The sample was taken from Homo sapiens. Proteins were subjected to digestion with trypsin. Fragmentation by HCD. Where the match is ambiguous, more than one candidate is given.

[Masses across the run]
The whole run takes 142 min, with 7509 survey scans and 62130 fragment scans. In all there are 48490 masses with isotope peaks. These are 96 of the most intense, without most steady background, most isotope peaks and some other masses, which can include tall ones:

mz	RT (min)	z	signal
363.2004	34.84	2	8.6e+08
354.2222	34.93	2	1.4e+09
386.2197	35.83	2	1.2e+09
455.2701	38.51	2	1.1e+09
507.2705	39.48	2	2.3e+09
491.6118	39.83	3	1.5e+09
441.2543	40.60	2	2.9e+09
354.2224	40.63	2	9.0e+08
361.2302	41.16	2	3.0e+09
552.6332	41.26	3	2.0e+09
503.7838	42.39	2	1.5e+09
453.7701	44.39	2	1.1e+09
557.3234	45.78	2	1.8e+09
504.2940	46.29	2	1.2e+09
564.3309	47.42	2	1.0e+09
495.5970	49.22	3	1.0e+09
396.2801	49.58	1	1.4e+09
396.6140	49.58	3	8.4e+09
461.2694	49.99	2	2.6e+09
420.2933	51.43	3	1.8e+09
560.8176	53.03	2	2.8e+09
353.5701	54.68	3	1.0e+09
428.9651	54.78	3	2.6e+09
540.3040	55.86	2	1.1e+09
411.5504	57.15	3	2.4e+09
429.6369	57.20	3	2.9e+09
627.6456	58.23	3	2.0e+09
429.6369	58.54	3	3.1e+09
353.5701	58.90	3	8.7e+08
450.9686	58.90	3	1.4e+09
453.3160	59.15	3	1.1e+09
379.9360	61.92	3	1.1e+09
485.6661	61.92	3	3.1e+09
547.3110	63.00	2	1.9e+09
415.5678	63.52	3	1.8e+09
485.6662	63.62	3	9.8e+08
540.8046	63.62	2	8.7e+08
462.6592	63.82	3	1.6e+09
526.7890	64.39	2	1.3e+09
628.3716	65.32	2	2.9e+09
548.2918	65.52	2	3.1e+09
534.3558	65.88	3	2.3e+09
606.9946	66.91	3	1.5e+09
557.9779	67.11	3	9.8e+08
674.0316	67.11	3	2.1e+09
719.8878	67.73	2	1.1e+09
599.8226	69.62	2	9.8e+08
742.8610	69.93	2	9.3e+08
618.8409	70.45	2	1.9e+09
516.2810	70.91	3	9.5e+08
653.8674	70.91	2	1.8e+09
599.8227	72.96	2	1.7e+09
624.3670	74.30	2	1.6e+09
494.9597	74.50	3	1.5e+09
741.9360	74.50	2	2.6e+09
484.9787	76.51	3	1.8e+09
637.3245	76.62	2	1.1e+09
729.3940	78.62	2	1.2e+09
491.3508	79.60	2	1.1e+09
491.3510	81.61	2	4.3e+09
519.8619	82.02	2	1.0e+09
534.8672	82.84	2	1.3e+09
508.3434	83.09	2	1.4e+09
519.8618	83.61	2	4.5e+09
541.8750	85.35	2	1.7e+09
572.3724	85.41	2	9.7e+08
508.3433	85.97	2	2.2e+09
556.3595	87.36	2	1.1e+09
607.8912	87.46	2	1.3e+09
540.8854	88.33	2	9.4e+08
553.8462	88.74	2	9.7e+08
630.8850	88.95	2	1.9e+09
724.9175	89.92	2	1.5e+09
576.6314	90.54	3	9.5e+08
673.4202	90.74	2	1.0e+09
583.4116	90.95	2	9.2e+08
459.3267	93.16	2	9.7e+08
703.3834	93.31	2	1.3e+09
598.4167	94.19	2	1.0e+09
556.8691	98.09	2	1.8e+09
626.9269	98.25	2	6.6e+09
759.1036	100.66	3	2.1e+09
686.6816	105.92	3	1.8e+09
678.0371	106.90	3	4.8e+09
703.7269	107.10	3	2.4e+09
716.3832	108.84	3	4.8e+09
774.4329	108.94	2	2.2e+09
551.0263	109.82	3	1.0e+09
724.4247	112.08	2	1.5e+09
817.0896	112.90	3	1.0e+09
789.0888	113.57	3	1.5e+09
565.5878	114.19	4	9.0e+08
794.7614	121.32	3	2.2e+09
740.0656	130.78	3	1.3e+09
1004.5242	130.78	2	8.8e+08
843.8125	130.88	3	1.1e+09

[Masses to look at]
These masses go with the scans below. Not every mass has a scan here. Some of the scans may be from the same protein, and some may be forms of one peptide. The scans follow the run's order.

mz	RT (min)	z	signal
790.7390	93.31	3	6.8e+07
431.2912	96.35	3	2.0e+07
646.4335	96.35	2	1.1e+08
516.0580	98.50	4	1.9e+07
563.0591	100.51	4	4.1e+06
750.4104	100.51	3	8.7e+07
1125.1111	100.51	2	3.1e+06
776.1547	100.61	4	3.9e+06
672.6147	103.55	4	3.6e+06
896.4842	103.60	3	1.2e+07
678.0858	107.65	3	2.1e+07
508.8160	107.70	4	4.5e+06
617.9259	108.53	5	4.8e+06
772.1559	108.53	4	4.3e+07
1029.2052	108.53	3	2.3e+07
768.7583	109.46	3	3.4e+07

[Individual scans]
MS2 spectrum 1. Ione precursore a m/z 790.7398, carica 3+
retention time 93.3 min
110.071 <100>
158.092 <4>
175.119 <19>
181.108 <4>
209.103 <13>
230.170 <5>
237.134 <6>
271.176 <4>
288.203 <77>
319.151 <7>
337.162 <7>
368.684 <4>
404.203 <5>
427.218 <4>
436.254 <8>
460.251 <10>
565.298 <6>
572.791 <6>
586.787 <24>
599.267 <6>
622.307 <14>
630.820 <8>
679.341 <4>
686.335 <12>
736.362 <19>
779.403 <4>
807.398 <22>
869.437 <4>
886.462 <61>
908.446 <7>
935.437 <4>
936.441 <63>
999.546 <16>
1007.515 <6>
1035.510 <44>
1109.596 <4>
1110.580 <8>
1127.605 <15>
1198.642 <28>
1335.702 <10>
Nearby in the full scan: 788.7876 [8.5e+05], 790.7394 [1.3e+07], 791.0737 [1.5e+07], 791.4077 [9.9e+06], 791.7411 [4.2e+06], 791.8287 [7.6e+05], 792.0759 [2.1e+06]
Candidate: [TMTpro]-MEGGGAEVHAQLPSLEGDLR (confidence 99%)
Source protein: Neuroblast differentiation-associated protein AHNAK (AHNAK, Q09666)
Peak assignments: 110.07: imm H, 158.09: y1-NH3, 175.12: y1, 181.11: internal-HA-CO, 209.10: internal-HA, 237.13: internal-VH, 271.18: y2-NH3, 288.20: y2, 337.16: internal-HAQ, 427.22: internal-PSLE, 436.25: b1, 460.25: y4, 565.30: b2, 586.79: b9²⁺, 599.27: internal-PSLEGD, 679.34: b4, 686.34: b11²⁺, 736.36: b5, 779.40: a6, 807.40: b6, 869.44: y8-NH3, 886.46: y8, 908.45: a7, 936.44: b7, 999.55: y9, 1007.52: a8, 1035.51: b8, 1109.60: y10-H2O, 1110.58: y10-NH3, 1127.61: y10, 1198.64: y11, 1335.70: y12

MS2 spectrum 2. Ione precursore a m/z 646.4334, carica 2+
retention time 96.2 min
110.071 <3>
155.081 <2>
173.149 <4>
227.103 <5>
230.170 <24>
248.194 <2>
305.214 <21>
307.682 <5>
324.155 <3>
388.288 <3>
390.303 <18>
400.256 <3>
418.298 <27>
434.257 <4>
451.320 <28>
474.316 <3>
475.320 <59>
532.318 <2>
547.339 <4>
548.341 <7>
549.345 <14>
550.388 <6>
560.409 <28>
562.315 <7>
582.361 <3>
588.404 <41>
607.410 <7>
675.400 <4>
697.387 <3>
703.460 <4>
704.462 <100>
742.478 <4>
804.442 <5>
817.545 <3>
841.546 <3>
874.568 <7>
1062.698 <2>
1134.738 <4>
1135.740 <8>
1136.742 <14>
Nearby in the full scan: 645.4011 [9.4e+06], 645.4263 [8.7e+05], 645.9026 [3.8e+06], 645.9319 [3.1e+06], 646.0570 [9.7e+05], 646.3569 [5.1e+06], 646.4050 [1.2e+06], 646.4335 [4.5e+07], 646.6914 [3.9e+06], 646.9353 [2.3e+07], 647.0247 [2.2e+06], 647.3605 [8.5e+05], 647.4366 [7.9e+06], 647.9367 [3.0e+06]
Candidate: [TMTpro]-IGIPGVK[TMTpro] (confidence 99%)
Source protein: Neuroblast differentiation-associated protein AHNAK (AHNAK, Q09666)
Peak assignments: 155.08: internal-PG, 305.21: intact tag, 390.30: a1, 418.30: b1, 451.32: y1, 475.32: b2, 550.39: y2, 560.41: a3, 588.40: b3, 607.41: y3, 704.46: y4, 742.48: b5, 817.55: y5, 841.55: b6, 874.57: y6

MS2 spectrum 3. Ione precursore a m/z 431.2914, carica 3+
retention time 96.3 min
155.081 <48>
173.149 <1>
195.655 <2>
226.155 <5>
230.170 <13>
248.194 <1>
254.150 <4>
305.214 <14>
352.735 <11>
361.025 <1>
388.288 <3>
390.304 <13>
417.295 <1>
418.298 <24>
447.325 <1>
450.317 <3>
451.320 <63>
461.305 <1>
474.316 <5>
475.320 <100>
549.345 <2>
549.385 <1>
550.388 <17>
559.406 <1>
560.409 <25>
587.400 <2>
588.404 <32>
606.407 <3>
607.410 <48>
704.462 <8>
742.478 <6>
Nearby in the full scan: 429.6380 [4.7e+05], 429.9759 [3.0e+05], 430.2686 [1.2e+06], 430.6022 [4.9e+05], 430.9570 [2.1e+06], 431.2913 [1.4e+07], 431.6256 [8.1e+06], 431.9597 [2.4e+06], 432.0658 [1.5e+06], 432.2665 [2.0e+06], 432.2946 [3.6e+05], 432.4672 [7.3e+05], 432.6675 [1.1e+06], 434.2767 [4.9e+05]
Same neutral mass as scan 2, at another charge and at about the same time. The peaks in common include scan 2's b1, b2, b3, b5, y1, y2, y3 and y4.
Candidate: [TMTpro]-IGIPGVK[TMTpro] (confidence 99%)
Source protein: Neuroblast differentiation-associated protein AHNAK (AHNAK, Q09666)
Peak assignments: 155.08: internal-PG, 254.15: internal-PGV, 305.21: intact tag, 352.74: y4²⁺, 390.30: a1, 418.30: b1, 447.33: a2, 451.32: y1, 475.32: b2, 550.39: y2, 560.41: a3, 588.40: b3, 607.41: y3, 704.46: y4, 742.48: b5

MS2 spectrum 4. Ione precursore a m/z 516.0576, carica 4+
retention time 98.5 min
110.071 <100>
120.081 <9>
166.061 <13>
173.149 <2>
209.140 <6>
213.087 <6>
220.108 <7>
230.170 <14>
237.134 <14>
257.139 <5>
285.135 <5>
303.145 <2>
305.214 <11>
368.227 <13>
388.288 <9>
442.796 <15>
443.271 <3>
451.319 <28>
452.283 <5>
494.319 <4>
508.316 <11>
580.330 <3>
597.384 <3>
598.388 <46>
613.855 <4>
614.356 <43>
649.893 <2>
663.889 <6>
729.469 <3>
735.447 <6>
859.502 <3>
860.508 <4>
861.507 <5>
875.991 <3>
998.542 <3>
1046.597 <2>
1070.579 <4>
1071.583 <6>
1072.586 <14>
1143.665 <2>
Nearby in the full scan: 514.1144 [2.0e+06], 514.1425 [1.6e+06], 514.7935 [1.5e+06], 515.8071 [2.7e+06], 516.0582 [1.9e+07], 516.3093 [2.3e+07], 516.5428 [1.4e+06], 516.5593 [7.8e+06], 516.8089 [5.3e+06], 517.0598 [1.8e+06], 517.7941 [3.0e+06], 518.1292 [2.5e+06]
Candidate: [TMTpro]-FK[TMTpro]MPDVHFK[TMTpro] (confidence 99%)
Source protein: Neuroblast differentiation-associated protein AHNAK (AHNAK, Q09666)
Peak assignments: 110.07: imm H, 120.08: imm F, 209.14: internal-VH-CO, 213.09: internal-PD, 237.13: internal-VH, 257.14: internal-HF-CO, 285.14: internal-HF, 305.21: intact tag, 368.23: y3²⁺, 442.80: b2²⁺, 451.32: y1, 452.28: b1, 508.32: b3²⁺, 598.39: y2, 614.36: b5²⁺, 663.89: b6²⁺, 735.45: y3, 1046.60: y6

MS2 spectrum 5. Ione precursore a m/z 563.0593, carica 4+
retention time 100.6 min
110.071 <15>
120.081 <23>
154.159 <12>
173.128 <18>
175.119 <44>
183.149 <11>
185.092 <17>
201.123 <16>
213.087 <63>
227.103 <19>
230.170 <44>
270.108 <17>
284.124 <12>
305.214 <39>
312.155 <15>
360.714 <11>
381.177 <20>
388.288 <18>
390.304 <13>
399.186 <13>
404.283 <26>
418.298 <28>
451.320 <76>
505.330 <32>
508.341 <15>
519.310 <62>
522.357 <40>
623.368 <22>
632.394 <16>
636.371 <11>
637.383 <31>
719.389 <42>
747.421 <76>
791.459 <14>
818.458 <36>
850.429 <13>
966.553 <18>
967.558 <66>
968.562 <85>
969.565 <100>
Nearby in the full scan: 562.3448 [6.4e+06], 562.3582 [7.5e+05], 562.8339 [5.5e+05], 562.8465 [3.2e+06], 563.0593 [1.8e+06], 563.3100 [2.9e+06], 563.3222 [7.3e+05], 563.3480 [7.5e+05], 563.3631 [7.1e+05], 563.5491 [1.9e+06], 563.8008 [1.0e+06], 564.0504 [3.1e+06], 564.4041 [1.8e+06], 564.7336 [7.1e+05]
Candidate: [TMTpro]-VDIDAPDVSIEGPDAK[TMTpro] (confidence 99%)
Source protein: Neuroblast differentiation-associated protein AHNAK (AHNAK, Q09666)
Peak assignments: 270.11: internal-GPD, 284.12: internal-DAP, 305.21: intact tag, 312.16: internal-PDV, 399.19: internal-PDVS, 404.28: b1, 451.32: y1, 505.33: y2-NH3, 519.31: b2, 522.36: y2, 632.39: b3, 637.38: y3, 747.42: b4, 791.46: y5, 818.46: b5

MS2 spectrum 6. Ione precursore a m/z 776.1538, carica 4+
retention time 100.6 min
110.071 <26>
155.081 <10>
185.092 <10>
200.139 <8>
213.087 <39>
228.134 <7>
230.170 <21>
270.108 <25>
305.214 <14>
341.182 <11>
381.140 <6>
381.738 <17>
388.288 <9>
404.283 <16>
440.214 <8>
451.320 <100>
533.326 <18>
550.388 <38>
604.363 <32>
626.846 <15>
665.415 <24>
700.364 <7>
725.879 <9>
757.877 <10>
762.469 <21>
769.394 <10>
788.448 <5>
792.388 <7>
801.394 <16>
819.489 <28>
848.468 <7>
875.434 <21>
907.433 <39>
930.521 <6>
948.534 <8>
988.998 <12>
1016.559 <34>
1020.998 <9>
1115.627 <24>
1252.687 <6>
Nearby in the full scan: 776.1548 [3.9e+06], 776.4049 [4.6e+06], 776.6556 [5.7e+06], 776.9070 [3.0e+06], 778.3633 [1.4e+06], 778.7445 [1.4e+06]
Candidate: [TMTpro]-VEAPSLDVHM[Oxidation]DSPDINIEGPDVK[TMTpro] (confidence 99%)
Source protein: Neuroblast differentiation-associated protein AHNAK (AHNAK, Q09666)
Peak assignments: 110.07: imm H, 155.08: internal-GP, 185.09: internal-PS, 200.14: internal-IN-CO, 213.09: internal-PD, 228.13: internal-IN, 270.11: internal-GPD, 305.21: intact tag, 381.74: y4²⁺, 404.28: b1, 440.21: internal-PDIN, 451.32: y1, 533.33: b2, 550.39: y2, 604.36: b3, 626.85: b9²⁺, 665.42: y3, 700.36: b10²⁺, 757.88: b11²⁺, 762.47: y4, 788.45: b5, 792.39: b12-H2O²⁺, 801.39: b12²⁺, 819.49: y5, 907.43: b14²⁺, 930.52: y6-H2O, 948.53: y6, 1016.56: b7, 1021.00: b16²⁺, 1115.63: b8, 1252.69: b9

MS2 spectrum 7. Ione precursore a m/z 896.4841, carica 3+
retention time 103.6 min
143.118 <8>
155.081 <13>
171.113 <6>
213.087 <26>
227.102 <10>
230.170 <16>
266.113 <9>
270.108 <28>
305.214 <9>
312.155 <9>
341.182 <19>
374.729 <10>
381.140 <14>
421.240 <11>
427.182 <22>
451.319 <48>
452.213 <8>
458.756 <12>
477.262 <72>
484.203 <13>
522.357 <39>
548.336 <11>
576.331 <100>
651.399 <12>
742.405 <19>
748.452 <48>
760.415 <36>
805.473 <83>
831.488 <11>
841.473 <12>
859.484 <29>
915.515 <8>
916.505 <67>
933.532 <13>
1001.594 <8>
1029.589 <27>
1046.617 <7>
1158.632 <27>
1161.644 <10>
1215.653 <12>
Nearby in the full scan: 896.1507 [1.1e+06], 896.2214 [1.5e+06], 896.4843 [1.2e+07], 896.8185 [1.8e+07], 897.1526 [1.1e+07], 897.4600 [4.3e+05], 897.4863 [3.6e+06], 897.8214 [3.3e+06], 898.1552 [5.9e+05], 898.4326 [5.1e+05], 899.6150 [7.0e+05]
Candidate: [TMTpro]-GDVPSVGLEGPDVDLQGPEAK[TMTpro] (confidence 99%)
Source protein: Neuroblast differentiation-associated protein AHNAK (AHNAK, Q09666)
Peak assignments: 143.12: internal-GL-CO, 155.08: internal-GP, 171.11: internal-GL, 213.09: internal-PD, 227.10: internal-PE, 270.11: internal-GPD, 305.21: intact tag, 312.16: internal-DVP, 341.18: internal-PSVG, 374.73: y4²⁺, 427.18: internal-PDVD, 451.32: y1, 458.76: y6-NH3²⁺, 477.26: b2, 522.36: y2, 548.34: a3, 576.33: b3, 651.40: y3, 742.41: b5-H2O, 748.45: y4, 760.42: b5, 805.47: y5, 831.49: a6, 841.47: b6-H2O, 859.48: b6, 915.52: y6-H2O, 916.51: b7, 933.53: y6, 1001.59: a8, 1029.59: b8, 1046.62: y7, 1158.63: b9, 1161.64: y8, 1215.65: b10

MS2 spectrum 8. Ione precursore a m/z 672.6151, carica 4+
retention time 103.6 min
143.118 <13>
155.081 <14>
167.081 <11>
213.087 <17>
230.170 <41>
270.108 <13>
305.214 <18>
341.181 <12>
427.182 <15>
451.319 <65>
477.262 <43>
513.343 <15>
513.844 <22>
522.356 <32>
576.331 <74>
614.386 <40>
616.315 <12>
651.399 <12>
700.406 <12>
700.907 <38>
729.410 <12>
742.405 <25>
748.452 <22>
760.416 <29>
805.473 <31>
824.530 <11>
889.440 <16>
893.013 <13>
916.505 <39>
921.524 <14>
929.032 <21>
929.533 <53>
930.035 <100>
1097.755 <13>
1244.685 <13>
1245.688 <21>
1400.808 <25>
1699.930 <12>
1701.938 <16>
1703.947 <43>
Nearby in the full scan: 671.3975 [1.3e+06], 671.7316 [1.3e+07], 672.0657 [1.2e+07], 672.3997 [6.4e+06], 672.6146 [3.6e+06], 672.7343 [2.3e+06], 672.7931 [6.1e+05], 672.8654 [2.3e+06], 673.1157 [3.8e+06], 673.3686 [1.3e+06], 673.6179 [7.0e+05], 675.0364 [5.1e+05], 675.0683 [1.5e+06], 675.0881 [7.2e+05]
The same neutral mass as scan 7, at another charge and at about the same time. Recurring here: scan 7's b3, b5, b7, y1, y2, y3, y4 and y5.
Candidate: [TMTpro]-GDVPSVGLEGPDVDLQGPEAK[TMTpro] (confidence 90%)
Source protein: Neuroblast differentiation-associated protein AHNAK (AHNAK, Q09666)
Peak assignments: 270.11: internal-GPD, 305.21: intact tag, 341.18: internal-PSVG, 427.18: internal-PDVD, 451.32: y1, 477.26: b2, 522.36: y2, 576.33: b3, 651.40: y3, 742.41: b5-H2O, 748.45: y4, 760.42: b5, 805.47: y5, 916.51: b7

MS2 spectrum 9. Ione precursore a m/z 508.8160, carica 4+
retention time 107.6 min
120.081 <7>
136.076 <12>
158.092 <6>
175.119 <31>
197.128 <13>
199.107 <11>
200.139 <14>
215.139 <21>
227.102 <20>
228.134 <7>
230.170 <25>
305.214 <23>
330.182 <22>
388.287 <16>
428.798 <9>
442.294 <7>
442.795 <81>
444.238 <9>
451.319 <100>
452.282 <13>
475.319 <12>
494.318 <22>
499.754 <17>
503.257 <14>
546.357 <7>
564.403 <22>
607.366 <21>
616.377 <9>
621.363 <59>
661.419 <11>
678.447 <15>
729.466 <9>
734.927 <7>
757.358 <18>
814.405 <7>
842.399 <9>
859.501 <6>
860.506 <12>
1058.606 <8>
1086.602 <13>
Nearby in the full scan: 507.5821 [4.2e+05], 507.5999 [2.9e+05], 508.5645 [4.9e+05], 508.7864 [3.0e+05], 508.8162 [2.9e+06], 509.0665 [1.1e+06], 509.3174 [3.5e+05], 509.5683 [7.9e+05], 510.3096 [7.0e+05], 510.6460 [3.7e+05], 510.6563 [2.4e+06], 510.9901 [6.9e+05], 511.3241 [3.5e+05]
Candidate: [TMTpro]-FK[TMTpro]MPEINIK[TMTpro] (confidence 99%)
Source protein: Neuroblast differentiation-associated protein AHNAK (AHNAK, Q09666)
Peak assignments: 120.08: imm F, 199.11: internal-PE-CO, 200.14: internal-IN-CO, 227.10: internal-PE, 228.13: internal-IN, 305.21: intact tag, 442.80: b2²⁺, 451.32: y1, 452.28: b1, 564.40: y2, 621.36: b5²⁺, 661.42: y3-NH3, 678.45: y3, 734.93: b7²⁺

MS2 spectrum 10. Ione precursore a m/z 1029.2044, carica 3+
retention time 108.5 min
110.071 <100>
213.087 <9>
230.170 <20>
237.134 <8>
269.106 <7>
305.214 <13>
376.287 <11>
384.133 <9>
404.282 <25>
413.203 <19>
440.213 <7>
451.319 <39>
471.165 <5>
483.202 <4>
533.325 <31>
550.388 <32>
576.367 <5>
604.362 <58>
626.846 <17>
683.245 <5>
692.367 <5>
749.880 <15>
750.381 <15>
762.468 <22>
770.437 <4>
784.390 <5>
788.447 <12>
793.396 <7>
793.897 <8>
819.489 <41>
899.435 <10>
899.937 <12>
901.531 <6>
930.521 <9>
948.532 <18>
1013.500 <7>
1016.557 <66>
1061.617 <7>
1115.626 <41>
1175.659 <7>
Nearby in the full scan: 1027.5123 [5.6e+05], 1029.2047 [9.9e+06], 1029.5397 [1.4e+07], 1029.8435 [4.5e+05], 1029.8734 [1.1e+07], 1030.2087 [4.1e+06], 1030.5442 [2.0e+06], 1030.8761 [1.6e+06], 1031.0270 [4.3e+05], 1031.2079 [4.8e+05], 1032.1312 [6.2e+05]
Compared with scan 6, the neutral mass is about 15.99 Da lighter. The peaks in common include that scan's b7, b8, b9²⁺, y1, y2, y4, y5 and y6. Shifted by that mass, divided by the ion's charge: scan 6's b10²⁺ to 692.37, b11²⁺ to 749.88, b12²⁺ to 793.40, b14²⁺ to 899.44.
Candidate: [TMTpro]-VEAPSLDVHMDSPDINIEGPDVK[TMTpro] (confidence 99%)
Source protein: Neuroblast differentiation-associated protein AHNAK (AHNAK, Q09666)
Peak assignments: 110.07: imm H, 213.09: internal-PD, 237.13: internal-VH, 269.11: internal-HM, 305.21: intact tag, 376.29: a1, 384.13: internal-HMD, 404.28: b1, 413.20: internal-PSLD, 440.21: internal-PDIN, 451.32: y1, 471.17: internal-HMDS, 483.20: internal-DVHM, 533.33: b2, 550.39: y2, 576.37: a3, 604.36: b3, 626.85: b9²⁺, 692.37: b10²⁺, 749.88: b11²⁺, 750.38: b11²⁺ iso1, 762.47: y4, 770.44: b5-H2O, 784.39: b12-H2O²⁺, 788.45: b5, 793.40: b12²⁺, 793.90: b12²⁺ iso1, 819.49: y5, 899.44: b14²⁺, 899.94: b14²⁺ iso1, 901.53: b6, 930.52: y6-H2O, 948.53: y6, 1016.56: b7, 1061.62: y7, 1115.63: b8, 1175.66: y8

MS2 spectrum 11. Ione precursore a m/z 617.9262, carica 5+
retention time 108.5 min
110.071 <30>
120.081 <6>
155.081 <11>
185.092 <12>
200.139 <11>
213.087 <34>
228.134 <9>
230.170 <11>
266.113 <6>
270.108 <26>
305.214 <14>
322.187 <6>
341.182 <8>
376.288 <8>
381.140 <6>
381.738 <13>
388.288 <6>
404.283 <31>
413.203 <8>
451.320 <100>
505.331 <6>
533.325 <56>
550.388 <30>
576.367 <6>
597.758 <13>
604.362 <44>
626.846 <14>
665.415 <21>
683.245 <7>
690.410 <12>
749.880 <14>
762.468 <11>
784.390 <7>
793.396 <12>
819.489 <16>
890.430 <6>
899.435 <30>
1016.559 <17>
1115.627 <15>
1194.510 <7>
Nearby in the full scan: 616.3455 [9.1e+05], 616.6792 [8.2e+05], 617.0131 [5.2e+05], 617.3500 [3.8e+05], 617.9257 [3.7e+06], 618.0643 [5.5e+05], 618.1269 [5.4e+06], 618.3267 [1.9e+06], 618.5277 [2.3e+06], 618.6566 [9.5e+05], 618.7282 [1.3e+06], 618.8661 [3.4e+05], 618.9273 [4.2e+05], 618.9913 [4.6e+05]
The same neutral mass as scan 10, at another charge and at about the same time. Recurring here: that scan's b9²⁺, b11²⁺, b12²⁺, b14²⁺, y1, y2, y4 and y5.
Candidate: [TMTpro]-VEAPSLDVHMDSPDINIEGPDVK[TMTpro] (confidence 99%)
Source protein: Neuroblast differentiation-associated protein AHNAK (AHNAK, Q09666)
Peak assignments: 110.07: imm H, 155.08: internal-GP, 185.09: internal-PS, 200.14: internal-IN-CO, 213.09: internal-PD, 228.13: internal-IN, 270.11: internal-GPD, 305.21: intact tag, 376.29: a1, 381.74: y4²⁺, 404.28: b1, 413.20: internal-PSLD, 451.32: y1, 505.33: a2, 533.33: b2, 550.39: y2, 576.37: a3, 604.36: b3, 626.85: b9²⁺, 665.42: y3, 749.88: b11²⁺, 762.47: y4, 784.39: b12-H2O²⁺, 793.40: b12²⁺, 819.49: y5, 890.43: b14-H2O²⁺, 899.44: b14²⁺, 1016.56: b7, 1115.63: b8

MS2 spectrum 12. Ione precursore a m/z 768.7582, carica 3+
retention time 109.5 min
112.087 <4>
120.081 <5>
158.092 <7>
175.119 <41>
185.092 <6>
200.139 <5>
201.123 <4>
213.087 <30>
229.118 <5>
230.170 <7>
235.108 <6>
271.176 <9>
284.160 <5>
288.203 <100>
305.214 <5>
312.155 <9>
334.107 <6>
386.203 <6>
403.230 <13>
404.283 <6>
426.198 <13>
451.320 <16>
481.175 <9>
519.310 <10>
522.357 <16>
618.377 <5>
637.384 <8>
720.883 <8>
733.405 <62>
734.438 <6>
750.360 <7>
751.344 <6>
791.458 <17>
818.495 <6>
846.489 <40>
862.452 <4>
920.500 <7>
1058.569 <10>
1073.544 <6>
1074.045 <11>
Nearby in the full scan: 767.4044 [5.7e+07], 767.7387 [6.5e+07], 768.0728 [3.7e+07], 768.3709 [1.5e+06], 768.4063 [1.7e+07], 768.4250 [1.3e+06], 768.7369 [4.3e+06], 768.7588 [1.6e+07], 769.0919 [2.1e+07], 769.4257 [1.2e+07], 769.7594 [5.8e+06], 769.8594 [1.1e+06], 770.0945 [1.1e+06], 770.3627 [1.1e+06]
Candidate: [TMTpro]-VDVDIPDVNIEGPDAK[TMTpro] (confidence 99%)
Source protein: Neuroblast differentiation-associated protein AHNAK (AHNAK, Q09666)
Peak assignments: 305.21: intact tag, 312.16: internal-PDV, 404.28: b1, 426.20: internal-PDVN, 451.32: y1, 519.31: b2, 522.36: y2, 618.38: b3, 637.38: y3, 720.88: y11-H2O²⁺, 733.41: b4, 734.44: y4, 791.46: y5, 818.50: a5, 846.49: b5, 920.50: y6, 1058.57: b7

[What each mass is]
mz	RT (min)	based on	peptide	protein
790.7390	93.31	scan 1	[TMTpro]-MEGGGAEVHAQLPSLEGDLR	AHNAK
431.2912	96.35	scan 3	[TMTpro]-IGIPGVK[TMTpro]	AHNAK
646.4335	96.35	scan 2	[TMTpro]-IGIPGVK[TMTpro]	AHNAK
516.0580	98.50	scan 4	[TMTpro]-FK[TMTpro]MPDVHFK[TMTpro]	AHNAK
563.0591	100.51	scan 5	[TMTpro]-VDIDAPDVSIEGPDAK[TMTpro]	AHNAK
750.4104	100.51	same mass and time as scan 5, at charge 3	[TMTpro]-VDIDAPDVSIEGPDAK[TMTpro]	AHNAK
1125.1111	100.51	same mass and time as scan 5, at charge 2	[TMTpro]-VDIDAPDVSIEGPDAK[TMTpro]	AHNAK
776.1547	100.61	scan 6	[TMTpro]-VEAPSLDVHM[Oxidation]DSPDINIEGPDVK[TMTpro]	AHNAK
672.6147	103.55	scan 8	[TMTpro]-GDVPSVGLEGPDVDLQGPEAK[TMTpro]	AHNAK
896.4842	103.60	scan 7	[TMTpro]-GDVPSVGLEGPDVDLQGPEAK[TMTpro]	AHNAK
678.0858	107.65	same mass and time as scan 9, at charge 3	[TMTpro]-FK[TMTpro]MPEINIK[TMTpro]	AHNAK
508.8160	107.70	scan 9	[TMTpro]-FK[TMTpro]MPEINIK[TMTpro]	AHNAK
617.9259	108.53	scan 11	[TMTpro]-VEAPSLDVHMDSPDINIEGPDVK[TMTpro]	AHNAK
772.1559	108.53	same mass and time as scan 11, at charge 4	[TMTpro]-VEAPSLDVHMDSPDINIEGPDVK[TMTpro]	AHNAK
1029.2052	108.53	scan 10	[TMTpro]-VEAPSLDVHMDSPDINIEGPDVK[TMTpro]	AHNAK
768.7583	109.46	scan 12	[TMTpro]-VDVDIPDVNIEGPDAK[TMTpro]	AHNAK

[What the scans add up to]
- Scans 1, 2, 3, 4, 5, 6, 7, 8, 9, 10, 11 and 12: 8 peptides of Neuroblast differentiation-associated protein AHNAK (AHNAK, Q09666). These scans cover residues 4352-4367, 4507-4515, 4816-4831, 4837-4845, 4949-4971, 5210-5230 and 5241-5267 of its 5890 residues.